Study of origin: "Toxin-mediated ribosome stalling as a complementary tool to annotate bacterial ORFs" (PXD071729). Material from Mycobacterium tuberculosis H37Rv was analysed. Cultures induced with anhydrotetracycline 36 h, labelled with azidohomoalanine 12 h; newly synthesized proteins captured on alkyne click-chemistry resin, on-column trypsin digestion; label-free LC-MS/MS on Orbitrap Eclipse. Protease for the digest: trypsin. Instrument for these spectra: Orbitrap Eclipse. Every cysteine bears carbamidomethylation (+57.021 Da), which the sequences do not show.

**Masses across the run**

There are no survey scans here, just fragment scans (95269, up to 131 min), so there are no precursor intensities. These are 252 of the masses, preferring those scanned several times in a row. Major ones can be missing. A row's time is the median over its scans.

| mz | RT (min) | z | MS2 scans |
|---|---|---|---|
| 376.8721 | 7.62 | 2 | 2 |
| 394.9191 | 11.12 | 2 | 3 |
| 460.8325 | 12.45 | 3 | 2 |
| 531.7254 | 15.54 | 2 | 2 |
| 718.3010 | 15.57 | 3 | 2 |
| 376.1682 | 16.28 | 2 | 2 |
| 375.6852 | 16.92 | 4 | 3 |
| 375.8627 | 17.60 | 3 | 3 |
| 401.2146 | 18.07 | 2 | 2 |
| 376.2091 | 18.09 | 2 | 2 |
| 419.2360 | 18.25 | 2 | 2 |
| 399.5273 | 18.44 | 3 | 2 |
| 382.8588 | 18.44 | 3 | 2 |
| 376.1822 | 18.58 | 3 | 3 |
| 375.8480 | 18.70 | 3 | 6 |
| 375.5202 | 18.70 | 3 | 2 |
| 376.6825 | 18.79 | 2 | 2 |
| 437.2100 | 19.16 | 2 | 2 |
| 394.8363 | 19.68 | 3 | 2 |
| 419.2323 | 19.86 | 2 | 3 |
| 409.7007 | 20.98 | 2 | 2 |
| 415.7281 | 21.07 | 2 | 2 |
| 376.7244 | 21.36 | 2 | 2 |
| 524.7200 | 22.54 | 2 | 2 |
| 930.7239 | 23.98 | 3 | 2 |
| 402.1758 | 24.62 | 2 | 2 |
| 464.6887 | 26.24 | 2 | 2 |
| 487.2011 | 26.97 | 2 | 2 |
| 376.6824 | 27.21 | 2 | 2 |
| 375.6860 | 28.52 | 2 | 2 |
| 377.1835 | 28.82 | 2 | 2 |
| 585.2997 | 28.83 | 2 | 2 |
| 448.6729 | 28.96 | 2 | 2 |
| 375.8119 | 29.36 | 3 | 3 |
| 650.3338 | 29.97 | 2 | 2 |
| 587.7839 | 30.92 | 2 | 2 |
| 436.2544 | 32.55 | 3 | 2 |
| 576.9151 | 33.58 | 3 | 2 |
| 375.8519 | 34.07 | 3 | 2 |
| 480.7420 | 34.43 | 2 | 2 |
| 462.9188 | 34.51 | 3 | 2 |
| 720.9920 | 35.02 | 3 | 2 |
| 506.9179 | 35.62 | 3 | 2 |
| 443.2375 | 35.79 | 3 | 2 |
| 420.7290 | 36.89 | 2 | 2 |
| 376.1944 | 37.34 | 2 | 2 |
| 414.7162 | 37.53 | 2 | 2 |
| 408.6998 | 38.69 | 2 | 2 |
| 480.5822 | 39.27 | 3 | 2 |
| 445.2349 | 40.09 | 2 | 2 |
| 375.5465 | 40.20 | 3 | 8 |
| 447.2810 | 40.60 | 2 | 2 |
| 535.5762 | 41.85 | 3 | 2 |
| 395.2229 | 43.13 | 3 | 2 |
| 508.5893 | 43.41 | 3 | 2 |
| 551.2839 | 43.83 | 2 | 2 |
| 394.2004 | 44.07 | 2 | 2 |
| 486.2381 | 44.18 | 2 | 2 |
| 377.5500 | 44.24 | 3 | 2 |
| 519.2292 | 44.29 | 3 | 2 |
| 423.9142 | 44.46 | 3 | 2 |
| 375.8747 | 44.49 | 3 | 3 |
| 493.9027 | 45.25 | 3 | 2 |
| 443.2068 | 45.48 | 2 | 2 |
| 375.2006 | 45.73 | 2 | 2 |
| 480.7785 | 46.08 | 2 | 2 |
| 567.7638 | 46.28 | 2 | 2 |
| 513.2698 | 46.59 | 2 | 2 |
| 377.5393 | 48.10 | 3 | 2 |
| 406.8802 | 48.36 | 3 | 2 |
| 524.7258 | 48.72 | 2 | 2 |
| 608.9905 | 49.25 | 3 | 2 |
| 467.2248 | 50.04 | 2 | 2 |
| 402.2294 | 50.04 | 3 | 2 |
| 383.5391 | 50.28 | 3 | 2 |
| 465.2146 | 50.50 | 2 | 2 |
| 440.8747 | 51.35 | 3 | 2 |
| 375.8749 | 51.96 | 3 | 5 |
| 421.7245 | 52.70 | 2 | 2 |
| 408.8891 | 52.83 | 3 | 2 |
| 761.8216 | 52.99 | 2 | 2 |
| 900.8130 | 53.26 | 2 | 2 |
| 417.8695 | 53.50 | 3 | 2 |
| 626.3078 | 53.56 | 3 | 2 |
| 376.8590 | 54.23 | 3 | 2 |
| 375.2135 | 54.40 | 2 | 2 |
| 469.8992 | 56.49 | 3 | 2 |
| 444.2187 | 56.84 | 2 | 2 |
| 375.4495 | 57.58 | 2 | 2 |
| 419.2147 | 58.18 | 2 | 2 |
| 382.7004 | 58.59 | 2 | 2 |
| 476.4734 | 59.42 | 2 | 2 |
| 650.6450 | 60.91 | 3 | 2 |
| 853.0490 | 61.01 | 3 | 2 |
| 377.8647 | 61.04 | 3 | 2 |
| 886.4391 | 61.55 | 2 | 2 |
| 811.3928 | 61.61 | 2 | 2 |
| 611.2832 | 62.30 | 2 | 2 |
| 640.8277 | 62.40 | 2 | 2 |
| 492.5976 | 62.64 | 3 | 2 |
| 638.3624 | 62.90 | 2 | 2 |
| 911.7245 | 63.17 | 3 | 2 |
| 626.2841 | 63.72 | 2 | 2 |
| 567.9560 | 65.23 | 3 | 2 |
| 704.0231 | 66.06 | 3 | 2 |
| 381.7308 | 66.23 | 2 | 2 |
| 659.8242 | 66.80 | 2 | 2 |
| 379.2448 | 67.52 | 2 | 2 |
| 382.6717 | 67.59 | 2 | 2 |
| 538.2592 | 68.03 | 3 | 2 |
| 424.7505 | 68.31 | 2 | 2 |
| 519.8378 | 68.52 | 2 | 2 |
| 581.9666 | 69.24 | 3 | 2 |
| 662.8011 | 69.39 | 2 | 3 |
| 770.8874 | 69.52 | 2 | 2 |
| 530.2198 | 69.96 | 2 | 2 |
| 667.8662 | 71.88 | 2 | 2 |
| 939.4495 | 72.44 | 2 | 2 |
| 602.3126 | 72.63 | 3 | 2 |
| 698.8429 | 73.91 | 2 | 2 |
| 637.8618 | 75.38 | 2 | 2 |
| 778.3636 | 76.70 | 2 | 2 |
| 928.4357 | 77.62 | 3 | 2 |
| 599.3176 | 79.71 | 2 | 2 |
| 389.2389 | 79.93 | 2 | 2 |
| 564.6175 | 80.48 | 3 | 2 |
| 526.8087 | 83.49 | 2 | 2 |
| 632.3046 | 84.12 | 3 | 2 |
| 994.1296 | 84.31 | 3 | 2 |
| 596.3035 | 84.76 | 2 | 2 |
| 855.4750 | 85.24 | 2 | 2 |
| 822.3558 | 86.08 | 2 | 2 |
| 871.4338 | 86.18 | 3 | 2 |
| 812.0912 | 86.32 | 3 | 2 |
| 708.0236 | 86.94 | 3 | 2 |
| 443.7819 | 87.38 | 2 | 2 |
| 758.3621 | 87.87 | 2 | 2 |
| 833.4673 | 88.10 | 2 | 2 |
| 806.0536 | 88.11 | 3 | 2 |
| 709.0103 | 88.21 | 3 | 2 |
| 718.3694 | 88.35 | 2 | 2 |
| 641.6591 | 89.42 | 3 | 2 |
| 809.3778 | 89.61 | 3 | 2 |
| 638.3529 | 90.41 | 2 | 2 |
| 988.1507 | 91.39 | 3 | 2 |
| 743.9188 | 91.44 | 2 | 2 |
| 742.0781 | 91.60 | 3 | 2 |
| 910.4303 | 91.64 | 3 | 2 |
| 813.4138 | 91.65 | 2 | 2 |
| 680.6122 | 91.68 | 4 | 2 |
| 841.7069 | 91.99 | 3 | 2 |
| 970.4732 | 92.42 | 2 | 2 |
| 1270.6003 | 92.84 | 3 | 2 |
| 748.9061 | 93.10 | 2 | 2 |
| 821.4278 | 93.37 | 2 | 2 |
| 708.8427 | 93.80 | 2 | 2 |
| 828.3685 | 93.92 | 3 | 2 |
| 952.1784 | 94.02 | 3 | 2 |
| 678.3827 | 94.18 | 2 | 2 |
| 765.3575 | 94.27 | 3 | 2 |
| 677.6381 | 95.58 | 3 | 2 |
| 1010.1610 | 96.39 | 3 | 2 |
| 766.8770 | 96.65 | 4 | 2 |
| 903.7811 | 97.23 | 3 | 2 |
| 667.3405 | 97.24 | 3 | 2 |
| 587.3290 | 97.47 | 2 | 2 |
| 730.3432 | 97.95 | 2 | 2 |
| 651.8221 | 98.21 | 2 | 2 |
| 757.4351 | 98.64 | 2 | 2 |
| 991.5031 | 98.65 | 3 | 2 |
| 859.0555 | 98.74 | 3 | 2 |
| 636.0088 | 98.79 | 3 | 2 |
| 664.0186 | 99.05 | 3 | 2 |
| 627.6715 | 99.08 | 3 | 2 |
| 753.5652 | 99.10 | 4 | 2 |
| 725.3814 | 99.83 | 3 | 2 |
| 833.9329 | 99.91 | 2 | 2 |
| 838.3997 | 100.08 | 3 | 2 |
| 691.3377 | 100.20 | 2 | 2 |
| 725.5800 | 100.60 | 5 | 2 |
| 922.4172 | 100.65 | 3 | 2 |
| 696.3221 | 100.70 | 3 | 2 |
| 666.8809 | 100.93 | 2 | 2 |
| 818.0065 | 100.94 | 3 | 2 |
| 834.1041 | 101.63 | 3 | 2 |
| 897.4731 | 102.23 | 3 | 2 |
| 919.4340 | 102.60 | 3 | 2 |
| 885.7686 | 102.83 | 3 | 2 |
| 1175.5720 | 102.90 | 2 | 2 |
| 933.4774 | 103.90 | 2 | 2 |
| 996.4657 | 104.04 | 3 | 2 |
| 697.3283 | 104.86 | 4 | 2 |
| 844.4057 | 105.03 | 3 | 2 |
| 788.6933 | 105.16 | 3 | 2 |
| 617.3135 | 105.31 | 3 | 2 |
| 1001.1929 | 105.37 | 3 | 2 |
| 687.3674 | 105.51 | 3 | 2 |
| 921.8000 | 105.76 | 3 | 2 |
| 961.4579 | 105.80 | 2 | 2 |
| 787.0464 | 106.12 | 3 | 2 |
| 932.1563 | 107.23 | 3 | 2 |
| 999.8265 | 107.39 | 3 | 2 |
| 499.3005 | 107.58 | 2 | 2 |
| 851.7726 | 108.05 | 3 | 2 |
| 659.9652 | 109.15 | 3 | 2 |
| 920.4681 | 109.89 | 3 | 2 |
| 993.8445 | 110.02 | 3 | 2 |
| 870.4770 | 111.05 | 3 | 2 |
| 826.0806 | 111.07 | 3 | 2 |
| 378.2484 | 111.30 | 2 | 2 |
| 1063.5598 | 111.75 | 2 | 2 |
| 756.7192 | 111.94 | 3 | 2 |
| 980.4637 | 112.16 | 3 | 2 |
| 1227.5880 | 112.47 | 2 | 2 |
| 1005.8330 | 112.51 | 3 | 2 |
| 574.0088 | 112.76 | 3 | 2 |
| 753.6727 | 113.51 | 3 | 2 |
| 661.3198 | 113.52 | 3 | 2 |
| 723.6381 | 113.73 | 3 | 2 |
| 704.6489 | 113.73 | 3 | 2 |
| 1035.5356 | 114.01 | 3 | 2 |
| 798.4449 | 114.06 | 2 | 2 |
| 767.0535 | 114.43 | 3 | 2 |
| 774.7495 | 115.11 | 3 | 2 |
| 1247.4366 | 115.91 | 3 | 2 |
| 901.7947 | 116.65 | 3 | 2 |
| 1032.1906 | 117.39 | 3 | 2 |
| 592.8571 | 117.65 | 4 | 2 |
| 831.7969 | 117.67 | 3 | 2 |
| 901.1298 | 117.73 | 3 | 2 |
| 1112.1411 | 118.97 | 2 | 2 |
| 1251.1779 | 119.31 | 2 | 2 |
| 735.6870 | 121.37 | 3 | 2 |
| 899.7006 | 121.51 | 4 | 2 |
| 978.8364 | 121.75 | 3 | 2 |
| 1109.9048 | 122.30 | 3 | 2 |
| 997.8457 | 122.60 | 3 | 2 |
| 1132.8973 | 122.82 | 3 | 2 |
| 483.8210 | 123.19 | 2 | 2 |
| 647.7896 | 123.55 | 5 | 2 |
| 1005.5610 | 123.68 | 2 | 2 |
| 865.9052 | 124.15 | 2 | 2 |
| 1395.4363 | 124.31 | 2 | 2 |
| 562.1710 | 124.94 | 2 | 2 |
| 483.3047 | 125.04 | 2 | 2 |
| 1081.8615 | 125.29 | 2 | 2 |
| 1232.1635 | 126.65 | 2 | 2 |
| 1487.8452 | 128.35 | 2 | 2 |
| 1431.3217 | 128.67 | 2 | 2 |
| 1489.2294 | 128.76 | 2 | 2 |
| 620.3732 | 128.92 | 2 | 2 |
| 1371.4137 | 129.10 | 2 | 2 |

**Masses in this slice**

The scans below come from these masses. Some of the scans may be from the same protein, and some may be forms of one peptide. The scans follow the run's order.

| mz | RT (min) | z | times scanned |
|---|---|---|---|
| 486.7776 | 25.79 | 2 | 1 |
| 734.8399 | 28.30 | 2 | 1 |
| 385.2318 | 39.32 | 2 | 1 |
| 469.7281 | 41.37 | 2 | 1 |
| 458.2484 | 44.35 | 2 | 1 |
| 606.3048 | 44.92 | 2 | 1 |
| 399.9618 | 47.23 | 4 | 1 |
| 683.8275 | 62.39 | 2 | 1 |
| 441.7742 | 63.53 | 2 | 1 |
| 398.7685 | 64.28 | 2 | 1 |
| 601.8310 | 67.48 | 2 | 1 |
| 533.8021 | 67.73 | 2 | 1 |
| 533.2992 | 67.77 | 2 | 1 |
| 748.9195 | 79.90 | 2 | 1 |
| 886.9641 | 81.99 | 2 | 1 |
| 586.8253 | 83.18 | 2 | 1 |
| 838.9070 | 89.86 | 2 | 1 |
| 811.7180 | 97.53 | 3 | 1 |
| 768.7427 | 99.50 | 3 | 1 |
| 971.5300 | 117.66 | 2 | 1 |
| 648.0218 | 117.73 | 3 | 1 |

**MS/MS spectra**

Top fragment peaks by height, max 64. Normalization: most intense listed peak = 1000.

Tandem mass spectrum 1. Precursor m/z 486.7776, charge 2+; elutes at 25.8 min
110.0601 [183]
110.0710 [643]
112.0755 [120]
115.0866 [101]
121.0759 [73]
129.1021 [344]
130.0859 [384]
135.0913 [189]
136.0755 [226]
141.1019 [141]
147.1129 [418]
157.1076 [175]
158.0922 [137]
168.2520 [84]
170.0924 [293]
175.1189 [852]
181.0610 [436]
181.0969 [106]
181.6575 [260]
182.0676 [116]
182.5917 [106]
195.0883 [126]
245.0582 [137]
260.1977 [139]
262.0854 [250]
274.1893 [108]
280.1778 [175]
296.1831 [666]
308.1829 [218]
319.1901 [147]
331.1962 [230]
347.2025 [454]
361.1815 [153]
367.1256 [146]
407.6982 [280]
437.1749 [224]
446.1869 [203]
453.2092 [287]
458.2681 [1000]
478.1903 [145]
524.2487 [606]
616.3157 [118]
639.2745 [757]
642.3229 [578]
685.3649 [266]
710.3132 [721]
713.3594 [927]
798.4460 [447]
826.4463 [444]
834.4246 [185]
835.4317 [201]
Match: RQVEEAIK 0.85
Fragment assignments:
147.1129,y1
260.1977,y2
642.3229,b5
713.3594,b6
826.4463,b7
129.1021,y1-H2O
130.0859,y1-NH3
798.4460,y7-H2O
685.3649,a6
Another precursor seems to contribute: NM(+15.99)ADAYDR (2+), giving y1 175.1189, b2 262.0854, y3 453.2092, y4 524.2487, y5 639.2745, y6 710.3132

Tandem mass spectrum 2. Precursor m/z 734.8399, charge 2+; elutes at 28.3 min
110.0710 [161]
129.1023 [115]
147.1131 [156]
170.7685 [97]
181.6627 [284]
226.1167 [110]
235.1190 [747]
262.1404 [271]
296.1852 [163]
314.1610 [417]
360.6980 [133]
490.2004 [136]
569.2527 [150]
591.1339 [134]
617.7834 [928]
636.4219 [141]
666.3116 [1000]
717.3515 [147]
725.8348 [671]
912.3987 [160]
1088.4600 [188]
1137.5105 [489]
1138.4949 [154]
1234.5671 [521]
Match: HPPPQTYDEAADK 0.99
Fragment assignments:
147.1131,y1
262.1404,y2
912.3987,y8
1137.5105,y10
569.2527,y10++
1234.5671,y11
617.7834,y11++
666.3116,y12++
235.1190,b2
129.1023,y1-H2O
314.1610,b3-H2O
725.8348,precursor-H2O++
110.0710,imm(H)

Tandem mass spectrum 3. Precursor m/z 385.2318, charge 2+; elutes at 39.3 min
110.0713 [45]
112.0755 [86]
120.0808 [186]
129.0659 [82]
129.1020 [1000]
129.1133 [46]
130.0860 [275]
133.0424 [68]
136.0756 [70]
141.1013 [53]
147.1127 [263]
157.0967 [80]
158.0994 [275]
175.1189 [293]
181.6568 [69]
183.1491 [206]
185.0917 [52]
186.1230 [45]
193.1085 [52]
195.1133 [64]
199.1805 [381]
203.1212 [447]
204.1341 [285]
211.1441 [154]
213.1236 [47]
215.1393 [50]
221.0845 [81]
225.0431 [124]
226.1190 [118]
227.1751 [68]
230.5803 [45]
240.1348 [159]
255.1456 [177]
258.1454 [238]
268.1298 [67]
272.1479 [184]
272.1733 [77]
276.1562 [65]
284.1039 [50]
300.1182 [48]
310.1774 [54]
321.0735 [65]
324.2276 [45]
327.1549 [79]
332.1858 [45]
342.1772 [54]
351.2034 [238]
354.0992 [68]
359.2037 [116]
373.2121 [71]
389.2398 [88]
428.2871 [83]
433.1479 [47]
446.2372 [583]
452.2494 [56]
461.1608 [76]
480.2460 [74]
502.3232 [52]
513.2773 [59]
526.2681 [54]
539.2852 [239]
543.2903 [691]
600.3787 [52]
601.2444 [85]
Match: LLPSSPR 0.99
Fragment assignments:
175.1189,y1
272.1733,y2
359.2037,y3
446.2372,y4
543.2903,y5
272.1479,y5++
227.1751,b2
324.2276,b3
255.1456,y2-NH3
342.1772,y3-NH3
199.1805,a2
129.1133,imm(R)

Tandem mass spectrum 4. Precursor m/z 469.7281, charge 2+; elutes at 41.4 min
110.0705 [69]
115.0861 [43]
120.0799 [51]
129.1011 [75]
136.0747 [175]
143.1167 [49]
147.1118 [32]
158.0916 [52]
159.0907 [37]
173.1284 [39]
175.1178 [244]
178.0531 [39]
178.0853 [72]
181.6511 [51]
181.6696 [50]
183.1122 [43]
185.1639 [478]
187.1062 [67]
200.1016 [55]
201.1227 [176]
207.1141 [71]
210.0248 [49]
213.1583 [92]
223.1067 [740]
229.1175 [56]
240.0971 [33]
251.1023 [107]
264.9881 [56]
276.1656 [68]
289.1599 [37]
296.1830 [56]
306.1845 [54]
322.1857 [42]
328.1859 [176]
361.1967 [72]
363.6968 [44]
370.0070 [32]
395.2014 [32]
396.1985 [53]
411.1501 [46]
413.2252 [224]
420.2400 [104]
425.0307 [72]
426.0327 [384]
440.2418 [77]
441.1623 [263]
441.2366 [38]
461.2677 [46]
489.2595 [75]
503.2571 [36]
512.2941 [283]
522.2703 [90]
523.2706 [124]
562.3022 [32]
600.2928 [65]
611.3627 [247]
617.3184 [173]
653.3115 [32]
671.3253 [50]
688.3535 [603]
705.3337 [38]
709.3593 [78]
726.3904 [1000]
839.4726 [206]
Match: SYAQQWR 0.99
Fragment assignments:
175.1178,y1
361.1967,y2
489.2595,y3
617.3184,y4
688.3535,y5
251.1023,b2
158.0916,y1-NH3
600.2928,y4-NH3
671.3253,y5-NH3
223.1067,a2
136.0747,imm(Y)
159.0907,imm(W)
Another precursor seems to contribute: VLDVVHTR (2+), giving b2 213.1583, y2 276.1656, b3 328.1859, y3 413.2252, y4 512.2941, y5 611.3627, y6 726.3904, y7 839.4726

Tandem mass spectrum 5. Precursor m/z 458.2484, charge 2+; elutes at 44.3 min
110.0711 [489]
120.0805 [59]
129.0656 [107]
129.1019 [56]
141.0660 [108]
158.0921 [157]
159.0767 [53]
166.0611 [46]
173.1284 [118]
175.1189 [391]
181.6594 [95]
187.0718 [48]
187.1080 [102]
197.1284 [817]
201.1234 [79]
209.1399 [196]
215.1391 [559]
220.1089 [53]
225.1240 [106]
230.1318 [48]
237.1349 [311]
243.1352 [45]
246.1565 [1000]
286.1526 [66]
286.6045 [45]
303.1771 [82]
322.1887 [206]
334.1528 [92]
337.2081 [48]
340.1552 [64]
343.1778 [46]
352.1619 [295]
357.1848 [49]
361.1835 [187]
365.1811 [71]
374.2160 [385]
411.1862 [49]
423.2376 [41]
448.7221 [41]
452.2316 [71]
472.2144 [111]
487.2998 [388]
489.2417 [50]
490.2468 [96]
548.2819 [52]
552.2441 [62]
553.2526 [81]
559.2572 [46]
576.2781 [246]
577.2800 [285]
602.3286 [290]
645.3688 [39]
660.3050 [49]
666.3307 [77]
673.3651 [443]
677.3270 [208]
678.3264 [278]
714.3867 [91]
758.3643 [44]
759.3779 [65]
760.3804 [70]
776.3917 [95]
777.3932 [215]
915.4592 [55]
Match: ELADIAQR 0.99
Fragment assignments:
175.1189,y1
303.1771,y2
374.2160,y3
487.2998,y4
602.3286,y5
673.3651,y6
243.1352,b2
158.0921,y1-NH3
286.1526,y2-NH3
225.1240,b2-H2O
411.1862,b4-H2O
215.1391,a2
Another precursor seems to contribute: ELDVHVTSQDAR (3+), giving y2 246.1565, y3 361.1835, y4 489.2417, y5 576.2781, y6 677.3270, y7 776.3917

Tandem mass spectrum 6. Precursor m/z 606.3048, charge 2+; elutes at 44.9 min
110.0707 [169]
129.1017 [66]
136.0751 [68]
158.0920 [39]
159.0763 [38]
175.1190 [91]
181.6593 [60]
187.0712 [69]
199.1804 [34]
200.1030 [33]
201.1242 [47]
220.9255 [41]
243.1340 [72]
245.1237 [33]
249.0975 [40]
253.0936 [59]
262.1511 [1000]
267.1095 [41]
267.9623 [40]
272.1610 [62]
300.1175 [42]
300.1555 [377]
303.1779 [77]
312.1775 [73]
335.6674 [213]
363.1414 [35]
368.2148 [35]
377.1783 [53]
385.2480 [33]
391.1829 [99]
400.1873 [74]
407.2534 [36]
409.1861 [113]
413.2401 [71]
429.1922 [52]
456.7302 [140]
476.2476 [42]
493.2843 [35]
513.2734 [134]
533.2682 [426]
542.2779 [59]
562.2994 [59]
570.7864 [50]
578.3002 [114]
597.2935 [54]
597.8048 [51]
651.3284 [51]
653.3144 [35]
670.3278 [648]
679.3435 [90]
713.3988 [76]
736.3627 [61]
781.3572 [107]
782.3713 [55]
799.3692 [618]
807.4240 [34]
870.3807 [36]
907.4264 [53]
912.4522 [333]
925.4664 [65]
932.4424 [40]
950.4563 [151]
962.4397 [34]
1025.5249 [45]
Match: ADILEHGVDSR 0.99
Fragment assignments:
175.1190,y1
262.1511,y2
377.1783,y3
476.2476,y4
533.2682,y5
670.3278,y6
335.6674,y6++
799.3692,y7
400.1873,y7++
912.4522,y8
456.7302,y8++
513.2734,y9++
570.7864,y10++
187.0712,b2
300.1555,b3
413.2401,b4
542.2779,b5
679.3435,b6
736.3627,b7
950.4563,b9
158.0920,y1-NH3
245.1237,y2-NH3
781.3572,y7-H2O
391.1829,y7-H2O++
932.4424,b9-H2O
159.0763,a2
272.1610,a3
385.2480,a4
597.2935,precursor-H2O++
243.1340,int. LE
249.0975,int. EH-H2O
267.1095,int. EH
409.1861,int. HGVD
110.0707,imm(H)

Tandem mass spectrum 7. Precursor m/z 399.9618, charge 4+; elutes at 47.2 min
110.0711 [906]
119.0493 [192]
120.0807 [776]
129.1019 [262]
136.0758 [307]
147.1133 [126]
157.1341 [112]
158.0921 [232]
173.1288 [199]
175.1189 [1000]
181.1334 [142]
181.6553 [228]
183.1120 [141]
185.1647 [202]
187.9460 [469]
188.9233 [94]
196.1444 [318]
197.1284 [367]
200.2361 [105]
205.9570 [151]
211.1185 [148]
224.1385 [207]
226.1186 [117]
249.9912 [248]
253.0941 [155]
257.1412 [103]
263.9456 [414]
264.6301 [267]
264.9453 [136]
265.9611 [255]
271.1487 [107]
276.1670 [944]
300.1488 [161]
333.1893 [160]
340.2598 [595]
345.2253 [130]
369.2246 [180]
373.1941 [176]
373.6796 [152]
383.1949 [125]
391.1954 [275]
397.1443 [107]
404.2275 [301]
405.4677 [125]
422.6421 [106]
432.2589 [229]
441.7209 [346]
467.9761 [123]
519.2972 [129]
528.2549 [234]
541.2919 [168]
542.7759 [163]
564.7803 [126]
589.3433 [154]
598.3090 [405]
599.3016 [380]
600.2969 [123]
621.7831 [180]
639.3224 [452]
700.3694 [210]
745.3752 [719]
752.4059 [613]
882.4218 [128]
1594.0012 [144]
Match: VLARPGAADFAHDTR 0.90
Fragment assignments:
175.1189,y1
276.1670,y2
391.1954,y3
528.2549,y4
264.6301,y4++
300.1488,y5++
373.6796,y6++
158.0921,y1-NH3
185.1647,a2
226.1186,int. PGA
110.0711,imm(H)
120.0807,imm(F)

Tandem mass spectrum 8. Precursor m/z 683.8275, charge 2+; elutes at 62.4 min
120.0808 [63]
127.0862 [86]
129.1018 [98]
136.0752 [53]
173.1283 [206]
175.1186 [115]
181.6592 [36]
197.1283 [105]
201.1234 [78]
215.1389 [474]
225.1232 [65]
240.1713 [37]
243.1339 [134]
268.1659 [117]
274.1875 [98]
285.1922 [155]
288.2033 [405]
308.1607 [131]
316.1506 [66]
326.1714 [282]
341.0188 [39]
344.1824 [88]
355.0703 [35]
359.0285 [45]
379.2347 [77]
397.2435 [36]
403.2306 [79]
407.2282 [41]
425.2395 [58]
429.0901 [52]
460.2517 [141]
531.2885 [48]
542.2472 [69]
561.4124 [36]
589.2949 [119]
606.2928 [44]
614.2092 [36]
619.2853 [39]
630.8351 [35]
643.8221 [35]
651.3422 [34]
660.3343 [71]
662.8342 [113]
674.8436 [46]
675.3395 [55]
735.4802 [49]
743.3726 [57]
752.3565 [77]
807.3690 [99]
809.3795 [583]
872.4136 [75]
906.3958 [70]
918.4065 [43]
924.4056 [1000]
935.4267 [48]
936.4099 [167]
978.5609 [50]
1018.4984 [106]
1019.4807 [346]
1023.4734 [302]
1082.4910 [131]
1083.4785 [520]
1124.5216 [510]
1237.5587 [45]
Match: EITVDGYEGEVR 0.99
Fragment assignments:
175.1186,y1
274.1875,y2
403.2306,y3
460.2517,y4
589.2949,y5
752.3565,y6
809.3795,y7
924.4056,y8
1023.4734,y9
1124.5216,y10
243.1339,b2
344.1824,b3
906.3958,y8-H2O
225.1232,b2-H2O
326.1714,b3-H2O
425.2395,b4-H2O
215.1389,a2
173.1283,int. TV-CO
201.1234,int. TV
316.1506,int. TVD
136.0752,imm(Y)

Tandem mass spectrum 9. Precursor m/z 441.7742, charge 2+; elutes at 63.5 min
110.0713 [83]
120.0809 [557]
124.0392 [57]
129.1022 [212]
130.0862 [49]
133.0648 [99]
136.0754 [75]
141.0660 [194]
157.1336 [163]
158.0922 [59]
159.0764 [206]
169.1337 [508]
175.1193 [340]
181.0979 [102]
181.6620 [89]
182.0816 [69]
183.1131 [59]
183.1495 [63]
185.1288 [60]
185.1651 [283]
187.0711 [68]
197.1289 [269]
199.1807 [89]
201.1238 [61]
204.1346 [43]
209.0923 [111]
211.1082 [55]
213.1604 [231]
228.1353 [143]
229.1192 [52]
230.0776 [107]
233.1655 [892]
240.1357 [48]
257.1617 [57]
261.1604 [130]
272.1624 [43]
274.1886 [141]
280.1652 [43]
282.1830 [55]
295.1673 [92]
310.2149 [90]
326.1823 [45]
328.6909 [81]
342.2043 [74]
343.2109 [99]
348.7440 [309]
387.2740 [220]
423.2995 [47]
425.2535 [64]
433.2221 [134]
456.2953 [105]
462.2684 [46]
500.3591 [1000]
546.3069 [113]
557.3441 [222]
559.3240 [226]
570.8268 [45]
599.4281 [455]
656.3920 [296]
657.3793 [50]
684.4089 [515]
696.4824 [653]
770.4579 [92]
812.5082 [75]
Match: GEPVILVR 0.99
Fragment assignments:
175.1193,y1
274.1886,y2
387.2740,y3
500.3591,y4
599.4281,y5
696.4824,y6
348.7440,y6++
187.0711,b2
158.0922,y1-NH3
257.1617,y2-NH3
159.0764,a2
310.2149,int. PVI
423.2995,int. PVIL
Another precursor seems to contribute: LNVTLPAR (2+), giving b2 228.1353, y3 343.2109, y4 456.2953, y5 557.3441, y7 770.4579

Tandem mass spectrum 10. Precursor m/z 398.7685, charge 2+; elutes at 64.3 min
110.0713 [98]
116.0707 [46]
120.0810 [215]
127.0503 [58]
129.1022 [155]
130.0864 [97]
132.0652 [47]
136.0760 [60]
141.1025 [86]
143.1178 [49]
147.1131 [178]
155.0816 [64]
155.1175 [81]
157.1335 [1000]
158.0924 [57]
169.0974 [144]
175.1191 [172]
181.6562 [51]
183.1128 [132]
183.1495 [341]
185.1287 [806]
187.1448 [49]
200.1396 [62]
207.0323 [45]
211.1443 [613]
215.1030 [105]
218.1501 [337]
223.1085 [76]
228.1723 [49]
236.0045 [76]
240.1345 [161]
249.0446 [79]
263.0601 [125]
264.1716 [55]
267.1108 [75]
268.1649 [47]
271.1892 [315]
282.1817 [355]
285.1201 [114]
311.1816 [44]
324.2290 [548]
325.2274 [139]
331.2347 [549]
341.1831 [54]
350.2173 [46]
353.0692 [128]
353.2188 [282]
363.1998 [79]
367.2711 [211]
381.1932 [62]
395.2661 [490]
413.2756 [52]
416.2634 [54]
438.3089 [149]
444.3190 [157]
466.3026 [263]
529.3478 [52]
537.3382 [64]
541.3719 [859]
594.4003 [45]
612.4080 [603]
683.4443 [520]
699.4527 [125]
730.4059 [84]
Match: LAAPLLAK 0.99
Fragment assignments:
147.1131,y1
218.1501,y2
331.2347,y3
444.3190,y4
541.3719,y5
271.1892,y5++
612.4080,y6
683.4443,y7
185.1287,b2
353.2188,b4
466.3026,b5
129.1022,y1-H2O
130.0864,y1-NH3
200.1396,y2-H2O
157.1335,a2
228.1723,a3
438.3089,a5
141.1025,int. AP-CO
169.0974,int. AP
183.1495,int. PL-CO
211.1443,int. PL
240.1345,int. AAP
282.1817,int. APL
324.2290,int. PLL
395.2661,int. APLL

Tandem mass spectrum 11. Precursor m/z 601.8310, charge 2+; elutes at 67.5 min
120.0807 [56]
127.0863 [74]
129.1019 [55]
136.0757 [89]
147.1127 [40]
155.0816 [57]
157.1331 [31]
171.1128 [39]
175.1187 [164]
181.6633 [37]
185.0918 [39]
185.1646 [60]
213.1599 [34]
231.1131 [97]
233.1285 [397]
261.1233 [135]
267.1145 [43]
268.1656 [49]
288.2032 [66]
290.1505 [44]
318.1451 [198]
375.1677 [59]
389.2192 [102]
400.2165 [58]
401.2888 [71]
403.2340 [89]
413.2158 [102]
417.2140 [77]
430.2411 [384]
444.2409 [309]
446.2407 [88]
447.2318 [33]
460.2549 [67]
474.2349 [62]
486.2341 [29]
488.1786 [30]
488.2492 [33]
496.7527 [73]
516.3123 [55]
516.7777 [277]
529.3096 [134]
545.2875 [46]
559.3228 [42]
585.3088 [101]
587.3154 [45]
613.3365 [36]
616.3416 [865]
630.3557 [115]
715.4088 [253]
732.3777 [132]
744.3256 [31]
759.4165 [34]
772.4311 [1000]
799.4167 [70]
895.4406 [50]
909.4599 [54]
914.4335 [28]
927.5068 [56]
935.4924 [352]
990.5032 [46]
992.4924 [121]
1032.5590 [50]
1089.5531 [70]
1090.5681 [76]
Match: LGPYGVSVPSAR 0.99
Fragment assignments:
175.1187,y1
430.2411,y4
529.3096,y5
616.3416,y6
715.4088,y7
772.4311,y8
935.4924,y9
516.7777,y10++
545.2875,y11++
171.1128,b2
268.1656,b3
488.2492,b5
587.3154,b6
413.2158,b4-H2O
460.2549,a5
559.3228,a6
127.0863,int. GP-CO
155.0816,int. GP
185.0918,int. PS
233.1285,int. PY-CO
261.1233,int. PY
318.1451,int. GPY
375.1677,int. GPYG
417.2140,int. PYGV
136.0757,imm(Y)

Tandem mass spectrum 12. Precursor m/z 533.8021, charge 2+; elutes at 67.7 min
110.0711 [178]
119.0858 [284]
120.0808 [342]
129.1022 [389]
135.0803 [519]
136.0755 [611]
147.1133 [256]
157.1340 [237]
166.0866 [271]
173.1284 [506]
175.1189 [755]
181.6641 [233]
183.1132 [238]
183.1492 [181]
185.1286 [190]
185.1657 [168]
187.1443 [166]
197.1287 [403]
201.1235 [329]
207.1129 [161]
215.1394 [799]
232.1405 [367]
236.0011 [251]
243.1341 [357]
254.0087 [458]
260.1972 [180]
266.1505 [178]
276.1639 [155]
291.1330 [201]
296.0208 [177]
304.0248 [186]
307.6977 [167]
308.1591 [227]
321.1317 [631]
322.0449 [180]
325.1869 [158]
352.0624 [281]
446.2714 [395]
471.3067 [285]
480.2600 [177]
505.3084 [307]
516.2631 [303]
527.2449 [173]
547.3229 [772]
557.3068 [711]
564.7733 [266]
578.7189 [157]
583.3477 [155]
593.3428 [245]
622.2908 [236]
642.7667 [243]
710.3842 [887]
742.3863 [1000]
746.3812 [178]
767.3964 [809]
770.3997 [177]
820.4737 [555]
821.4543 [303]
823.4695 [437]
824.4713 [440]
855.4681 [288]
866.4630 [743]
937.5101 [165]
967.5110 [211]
Match: ELLYTAVTR isolated at M+1 0.99
Fragment assignments:
175.1189,y1
276.1639,y2
446.2714,y4
547.3229,y5
710.3842,y6
823.4695,y7
243.1341,b2
215.1394,a2
136.0755,imm(Y)
824.4713,y7 isotope

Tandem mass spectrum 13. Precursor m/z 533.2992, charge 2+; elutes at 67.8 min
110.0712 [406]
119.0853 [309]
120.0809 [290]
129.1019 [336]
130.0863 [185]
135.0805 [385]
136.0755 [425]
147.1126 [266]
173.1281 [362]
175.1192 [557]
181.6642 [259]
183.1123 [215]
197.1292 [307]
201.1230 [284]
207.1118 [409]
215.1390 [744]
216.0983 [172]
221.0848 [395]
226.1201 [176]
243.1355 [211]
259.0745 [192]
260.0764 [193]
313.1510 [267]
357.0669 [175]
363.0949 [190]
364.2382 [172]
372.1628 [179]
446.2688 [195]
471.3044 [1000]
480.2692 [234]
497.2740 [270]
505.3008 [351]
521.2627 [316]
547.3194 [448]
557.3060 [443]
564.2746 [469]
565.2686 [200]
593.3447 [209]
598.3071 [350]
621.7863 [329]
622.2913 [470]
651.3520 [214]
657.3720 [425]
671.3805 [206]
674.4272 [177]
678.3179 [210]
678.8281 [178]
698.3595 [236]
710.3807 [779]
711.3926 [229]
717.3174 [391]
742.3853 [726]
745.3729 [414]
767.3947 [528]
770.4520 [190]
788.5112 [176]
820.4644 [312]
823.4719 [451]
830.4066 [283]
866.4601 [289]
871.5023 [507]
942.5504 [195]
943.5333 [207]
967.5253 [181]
Match: ELLYTAVTR 0.80
Fragment assignments:
175.1192,y1
446.2688,y4
547.3194,y5
710.3807,y6
823.4719,y7
243.1355,b2
215.1390,a2
136.0755,imm(Y)

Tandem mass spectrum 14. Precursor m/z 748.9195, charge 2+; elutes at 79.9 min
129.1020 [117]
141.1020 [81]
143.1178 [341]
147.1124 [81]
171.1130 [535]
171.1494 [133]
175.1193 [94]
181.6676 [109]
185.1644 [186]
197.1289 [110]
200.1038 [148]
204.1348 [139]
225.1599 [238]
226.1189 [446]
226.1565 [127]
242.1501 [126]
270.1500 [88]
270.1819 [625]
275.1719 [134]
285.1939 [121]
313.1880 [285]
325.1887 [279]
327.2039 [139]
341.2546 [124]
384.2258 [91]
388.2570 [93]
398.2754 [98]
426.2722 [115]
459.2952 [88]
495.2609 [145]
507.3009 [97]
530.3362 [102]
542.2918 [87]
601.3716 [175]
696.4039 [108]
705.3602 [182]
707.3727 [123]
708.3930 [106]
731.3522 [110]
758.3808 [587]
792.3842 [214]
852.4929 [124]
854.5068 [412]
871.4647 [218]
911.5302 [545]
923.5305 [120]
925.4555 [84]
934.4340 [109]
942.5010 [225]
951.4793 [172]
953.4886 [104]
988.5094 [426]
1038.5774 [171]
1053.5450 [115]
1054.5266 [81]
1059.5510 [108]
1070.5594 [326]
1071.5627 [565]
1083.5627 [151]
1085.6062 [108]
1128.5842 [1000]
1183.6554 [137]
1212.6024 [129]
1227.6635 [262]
Match: VAVVGCGPGVAAALAGK 0.99
Fragment assignments:
147.1124,y1
204.1348,y2
275.1719,y3
388.2570,y4
459.2952,y5
530.3362,y6
601.3716,y7
854.5068,y10
911.5302,y11
1071.5627,y12
1128.5842,y13
1227.6635,y14
171.1130,b2
270.1819,b3
426.2722,b5
129.1020,y1-H2O
1054.5266,y12-NH3
143.1178,a2
398.2754,a5
242.1501,int. VAA
313.1880,int. VAAA
325.1887,int. PGVA
327.2039,int. AVVG

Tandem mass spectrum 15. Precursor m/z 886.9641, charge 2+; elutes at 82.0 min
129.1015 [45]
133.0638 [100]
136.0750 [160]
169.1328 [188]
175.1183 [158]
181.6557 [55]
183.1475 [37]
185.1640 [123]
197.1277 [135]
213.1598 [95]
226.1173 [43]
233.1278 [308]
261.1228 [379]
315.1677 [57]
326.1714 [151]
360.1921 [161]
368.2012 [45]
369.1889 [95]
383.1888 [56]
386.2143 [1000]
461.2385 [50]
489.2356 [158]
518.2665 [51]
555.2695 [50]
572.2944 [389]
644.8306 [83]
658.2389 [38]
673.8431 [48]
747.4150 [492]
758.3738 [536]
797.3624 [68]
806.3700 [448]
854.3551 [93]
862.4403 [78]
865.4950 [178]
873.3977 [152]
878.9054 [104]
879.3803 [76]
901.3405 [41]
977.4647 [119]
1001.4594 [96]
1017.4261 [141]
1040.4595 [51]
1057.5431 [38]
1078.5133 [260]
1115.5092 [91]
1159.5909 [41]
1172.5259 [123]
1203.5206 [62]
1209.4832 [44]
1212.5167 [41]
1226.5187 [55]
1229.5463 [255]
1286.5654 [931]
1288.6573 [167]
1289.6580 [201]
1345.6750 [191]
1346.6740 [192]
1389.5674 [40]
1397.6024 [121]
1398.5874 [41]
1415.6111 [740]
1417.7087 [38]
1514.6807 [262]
Match: IVGSAGPITDDPYAQLR 0.99
Fragment assignments:
175.1183,y1
747.4150,y6
862.4403,y7
977.4647,y8
489.2356,y8++
1078.5133,y9
1288.6573,y11
644.8306,y11++
1345.6750,y12
213.1598,b2
185.1640,a2
136.0750,imm(Y)
1289.6580,y11 isotope
1346.6740,y12 isotope
Another precursor seems to contribute: YPVEGGGNQDWWPNR (2+), giving b2 261.1228, b3 360.1921, y3 386.2143, y4 572.2944, y5 758.3738, y6 873.3977, y7 1001.4594, b10 1017.4261, y9 1172.5259, y10 1229.5463, y11 1286.5654, y12 1415.6111, y13 1514.6807

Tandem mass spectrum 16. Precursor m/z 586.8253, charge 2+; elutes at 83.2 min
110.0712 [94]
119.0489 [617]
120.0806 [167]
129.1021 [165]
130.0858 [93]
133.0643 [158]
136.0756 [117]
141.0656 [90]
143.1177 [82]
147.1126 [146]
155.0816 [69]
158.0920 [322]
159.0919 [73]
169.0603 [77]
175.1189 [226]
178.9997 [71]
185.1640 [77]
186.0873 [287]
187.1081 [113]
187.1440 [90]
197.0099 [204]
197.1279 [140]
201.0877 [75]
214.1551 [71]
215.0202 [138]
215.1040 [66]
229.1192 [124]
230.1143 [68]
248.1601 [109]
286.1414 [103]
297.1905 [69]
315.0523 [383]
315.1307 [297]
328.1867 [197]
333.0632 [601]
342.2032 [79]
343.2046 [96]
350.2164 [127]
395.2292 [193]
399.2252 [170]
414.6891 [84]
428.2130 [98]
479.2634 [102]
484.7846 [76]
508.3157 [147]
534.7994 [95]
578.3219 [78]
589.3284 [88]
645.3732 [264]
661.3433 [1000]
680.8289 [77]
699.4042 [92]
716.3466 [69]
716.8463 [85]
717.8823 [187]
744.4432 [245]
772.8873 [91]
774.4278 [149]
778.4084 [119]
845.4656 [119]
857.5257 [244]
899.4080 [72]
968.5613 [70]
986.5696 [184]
Match: LDVAIPGGQFR 0.90
Fragment assignments:
175.1189,y1
661.3433,y6
774.4278,y7
845.4656,y8
229.1192,b2
328.1867,b3
399.2252,b4
158.0920,y1-NH3
286.1414,int. DVA
120.0806,imm(F)
Another precursor seems to contribute: NAELVHIFTK (2+), giving y1 147.1126, b2 186.0873, y2 248.1601, b3 315.1307, y3 395.2292, b4 428.2130, y4 508.3157, y5 645.3732, y6 744.4432, y7 857.5257, y8 986.5696

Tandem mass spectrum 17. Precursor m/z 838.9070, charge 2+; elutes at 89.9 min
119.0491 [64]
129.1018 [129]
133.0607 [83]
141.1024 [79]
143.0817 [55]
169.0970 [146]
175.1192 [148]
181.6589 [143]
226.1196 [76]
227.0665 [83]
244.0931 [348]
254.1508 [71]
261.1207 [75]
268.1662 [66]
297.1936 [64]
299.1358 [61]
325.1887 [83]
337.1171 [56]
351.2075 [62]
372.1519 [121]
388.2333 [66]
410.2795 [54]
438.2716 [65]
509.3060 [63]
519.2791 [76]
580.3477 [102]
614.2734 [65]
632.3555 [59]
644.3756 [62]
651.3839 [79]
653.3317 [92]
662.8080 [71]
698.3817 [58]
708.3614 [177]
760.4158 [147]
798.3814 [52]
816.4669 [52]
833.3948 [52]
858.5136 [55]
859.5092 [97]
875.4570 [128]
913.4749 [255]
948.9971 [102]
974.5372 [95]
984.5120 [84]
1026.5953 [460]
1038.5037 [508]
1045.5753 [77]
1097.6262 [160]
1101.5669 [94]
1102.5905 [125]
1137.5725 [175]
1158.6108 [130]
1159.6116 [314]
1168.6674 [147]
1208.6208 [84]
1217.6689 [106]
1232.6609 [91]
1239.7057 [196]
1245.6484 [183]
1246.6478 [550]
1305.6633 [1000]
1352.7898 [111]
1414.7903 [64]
Match: DQQPAVYDQLMAAAR 0.99
Fragment assignments:
175.1192,y1
388.2333,y4
632.3555,y6
760.4158,y7
1038.5037,y9
1137.5725,y10
1208.6208,y11
1305.6633,y12
653.3317,y12++
244.0931,b2
372.1519,b3
708.3614,y13-H2O++
227.0665,b2-NH3
268.1662,int. PAV

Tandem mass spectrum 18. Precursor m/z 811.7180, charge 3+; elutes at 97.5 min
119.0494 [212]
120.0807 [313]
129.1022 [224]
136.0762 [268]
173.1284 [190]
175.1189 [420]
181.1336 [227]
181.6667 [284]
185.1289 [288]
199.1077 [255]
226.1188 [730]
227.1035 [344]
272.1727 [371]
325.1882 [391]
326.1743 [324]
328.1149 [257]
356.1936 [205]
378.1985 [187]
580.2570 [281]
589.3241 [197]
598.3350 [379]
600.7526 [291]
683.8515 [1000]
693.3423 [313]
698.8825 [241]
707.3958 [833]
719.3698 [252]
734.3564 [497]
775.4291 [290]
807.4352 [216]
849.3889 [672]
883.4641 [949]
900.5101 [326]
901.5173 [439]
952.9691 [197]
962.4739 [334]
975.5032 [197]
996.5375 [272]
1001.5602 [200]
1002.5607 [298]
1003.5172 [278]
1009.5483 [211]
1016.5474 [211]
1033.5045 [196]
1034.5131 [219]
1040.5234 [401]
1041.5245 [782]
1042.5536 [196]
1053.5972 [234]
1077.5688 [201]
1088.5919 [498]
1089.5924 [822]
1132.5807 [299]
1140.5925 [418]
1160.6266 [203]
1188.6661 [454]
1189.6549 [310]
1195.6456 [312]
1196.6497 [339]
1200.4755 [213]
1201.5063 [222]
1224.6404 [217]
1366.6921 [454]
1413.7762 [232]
Match: ANGCPDGTLENAVVALDGGANYPR isolated at M+2 0.90
Fragment assignments:
175.1189,y1
272.1727,y2
734.3564,y7
849.3889,y8
962.4739,y9
1033.5045,y10
1132.5807,y11
1200.4755,b12
136.0762,imm(Y)
1034.5131,y10 isotope

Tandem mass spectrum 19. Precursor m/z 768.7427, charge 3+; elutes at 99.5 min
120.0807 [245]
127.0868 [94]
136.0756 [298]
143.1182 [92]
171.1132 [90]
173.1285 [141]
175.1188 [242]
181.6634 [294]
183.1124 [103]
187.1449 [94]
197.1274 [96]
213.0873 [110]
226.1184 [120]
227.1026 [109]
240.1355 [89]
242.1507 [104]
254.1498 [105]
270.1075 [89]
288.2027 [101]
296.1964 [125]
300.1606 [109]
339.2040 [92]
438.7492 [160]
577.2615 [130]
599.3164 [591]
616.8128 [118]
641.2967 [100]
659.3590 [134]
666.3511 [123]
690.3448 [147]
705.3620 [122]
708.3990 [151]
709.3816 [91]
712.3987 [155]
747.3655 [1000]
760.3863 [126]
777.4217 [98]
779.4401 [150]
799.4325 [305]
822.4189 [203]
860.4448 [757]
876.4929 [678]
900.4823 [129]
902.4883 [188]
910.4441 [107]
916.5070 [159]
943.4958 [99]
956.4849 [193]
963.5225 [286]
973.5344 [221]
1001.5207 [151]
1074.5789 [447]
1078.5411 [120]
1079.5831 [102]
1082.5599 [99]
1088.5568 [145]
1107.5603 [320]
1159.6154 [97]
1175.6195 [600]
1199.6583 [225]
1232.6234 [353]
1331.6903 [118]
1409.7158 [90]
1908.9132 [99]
Match: GLTYSPTGALLAASTTSLPETPR 0.90
Fragment assignments:
175.1188,y1
599.3164,y5
300.1606,y5++
712.3987,y6
799.4325,y7
900.4823,y8
1001.5207,y9
1088.5568,y10
1159.6154,y11
171.1132,b2
1074.5789,b11
254.1498,b3-H2O
943.4958,b10-H2O
143.1182,a2
242.1507,int. GAL
136.0756,imm(Y)
Another precursor seems to contribute: GASFTTLLGIEDASR (2+), giving y5 577.2615, y6 690.3448, y7 747.3655, y8 860.4448, y9 973.5344, y11 1175.6195

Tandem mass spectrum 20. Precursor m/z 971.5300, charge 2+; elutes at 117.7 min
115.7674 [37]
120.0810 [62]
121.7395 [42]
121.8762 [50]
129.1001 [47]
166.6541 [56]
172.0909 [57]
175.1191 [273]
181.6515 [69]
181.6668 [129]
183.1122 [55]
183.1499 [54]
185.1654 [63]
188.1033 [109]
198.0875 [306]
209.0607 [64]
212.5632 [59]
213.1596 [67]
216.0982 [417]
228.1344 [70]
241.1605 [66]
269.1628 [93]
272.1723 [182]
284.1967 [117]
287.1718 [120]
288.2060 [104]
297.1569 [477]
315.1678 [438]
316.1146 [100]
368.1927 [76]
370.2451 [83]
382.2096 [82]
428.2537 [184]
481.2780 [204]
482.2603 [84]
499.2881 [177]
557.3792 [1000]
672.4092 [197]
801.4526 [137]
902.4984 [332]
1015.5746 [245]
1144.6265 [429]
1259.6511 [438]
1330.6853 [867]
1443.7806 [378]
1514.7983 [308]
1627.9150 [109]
Match: NTVLAIADELTEDGLVLR 0.99
Fragment assignments:
175.1191,y1
288.2060,y2
557.3792,y5
672.4092,y6
801.4526,y7
902.4984,y8
1015.5746,y9
1144.6265,y10
1259.6511,y11
1330.6853,y12
1443.7806,y13
1514.7983,y14
1627.9150,y15
216.0982,b2
315.1678,b3
428.2537,b4
499.2881,b5
370.2451,y3-NH3
198.0875,b2-H2O
297.1569,b3-H2O
481.2780,b5-H2O
482.2603,b5-NH3
188.1033,a2
287.1718,a3
185.1654,int. VL-CO
213.1596,int. VL
284.1967,int. VLA
316.1146,int. ADE

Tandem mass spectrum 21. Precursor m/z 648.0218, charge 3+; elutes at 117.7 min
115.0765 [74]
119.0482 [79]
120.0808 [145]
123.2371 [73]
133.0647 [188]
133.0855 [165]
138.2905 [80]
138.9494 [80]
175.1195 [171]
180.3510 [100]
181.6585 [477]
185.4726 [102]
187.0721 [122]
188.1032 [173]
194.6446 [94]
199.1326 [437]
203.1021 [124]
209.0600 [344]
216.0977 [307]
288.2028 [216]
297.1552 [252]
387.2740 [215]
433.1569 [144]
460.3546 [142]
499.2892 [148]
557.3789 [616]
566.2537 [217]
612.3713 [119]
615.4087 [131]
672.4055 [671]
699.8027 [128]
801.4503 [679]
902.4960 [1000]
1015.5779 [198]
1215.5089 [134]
Same neutral mass as scan 20, at another charge and at about the same time. The peaks in common include that scan's b5, y1, y2, y5, y6, y7, y8 and y9.
Match: NTVLAIADELTEDGLVLR 0.99
Fragment assignments:
175.1195,y1
288.2028,y2
387.2740,y3
557.3789,y5
672.4055,y6
801.4503,y7
902.4960,y8
1015.5779,y9
216.0977,b2
499.2892,b5
612.3713,b6
297.1552,b3-H2O
188.1032,a2
187.0721,int. AD

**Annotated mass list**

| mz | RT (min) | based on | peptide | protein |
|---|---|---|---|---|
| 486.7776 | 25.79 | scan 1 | RQVEEAIK | Rv2402 |
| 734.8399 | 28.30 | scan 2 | HPPPQTYDEAADK | Rv2402 |
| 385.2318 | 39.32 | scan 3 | LLPSSPR | omt |
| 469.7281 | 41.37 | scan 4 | SYAQQWR | Rv2402 |
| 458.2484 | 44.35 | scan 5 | ELADIAQR | ppdK |
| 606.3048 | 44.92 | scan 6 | ADILEHGVDSR | Rv2402 |
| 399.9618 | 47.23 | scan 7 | VLARPGAADFAHDTR | ppdK |
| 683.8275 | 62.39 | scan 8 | EITVDGYEGEVR | ppdK |
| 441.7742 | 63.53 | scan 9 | GEPVILVR | ppdK |
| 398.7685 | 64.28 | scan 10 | LAAPLLAK | ppdK |
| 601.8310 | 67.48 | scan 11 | LGPYGVSVPSAR | Rv2402 |
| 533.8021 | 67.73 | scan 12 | ELLYTAVTR isolated at M+1 | recD |
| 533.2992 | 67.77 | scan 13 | ELLYTAVTR (uncertain) | recD, if the peptide is right |
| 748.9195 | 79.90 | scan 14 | VAVVGCGPGVAAALAGK | ppdK |
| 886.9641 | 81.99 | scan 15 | IVGSAGPITDDPYAQLR | ppdK |
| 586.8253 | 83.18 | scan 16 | LDVAIPGGQFR | omt |
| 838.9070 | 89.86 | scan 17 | DQQPAVYDQLMAAAR | ppdK |
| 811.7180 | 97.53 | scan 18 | ANGCPDGTLENAVVALDGGANYPR isolated at M+2 | ppdK |
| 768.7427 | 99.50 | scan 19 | GLTYSPTGALLAASTTSLPETPR | Rv2402 |
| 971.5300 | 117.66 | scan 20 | NTVLAIADELTEDGLVLR | Rv2402 |
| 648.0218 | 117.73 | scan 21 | NTVLAIADELTEDGLVLR | Rv2402 |

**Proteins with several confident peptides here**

- Scans 1, 2, 4, 6, 11, 19, 20 and 21: 7 peptides of Trehalase (Rv2402, P71741). These scans cover residues 102-113, 257-269, 304-326, 449-456, 500-506, 514-524 and 558-575 of its 680 residues.
- Scans 3 and 16: 2 peptides of Probable O-methyltransferase Omt (omt, O06551). These scans cover residues 101-111 and 127-133 of its 282 residues.
- Scans 5, 7, 8, 9, 10, 14, 15, 17 and 18: 9 peptides of Probable pyruvate, phosphate dikinase PpdK (ppdK, O06579). These scans cover residues 7-30, 132-146, 156-172, 263-277, 354-361, 388-395, 433-461 and 480-487 of its 490 residues.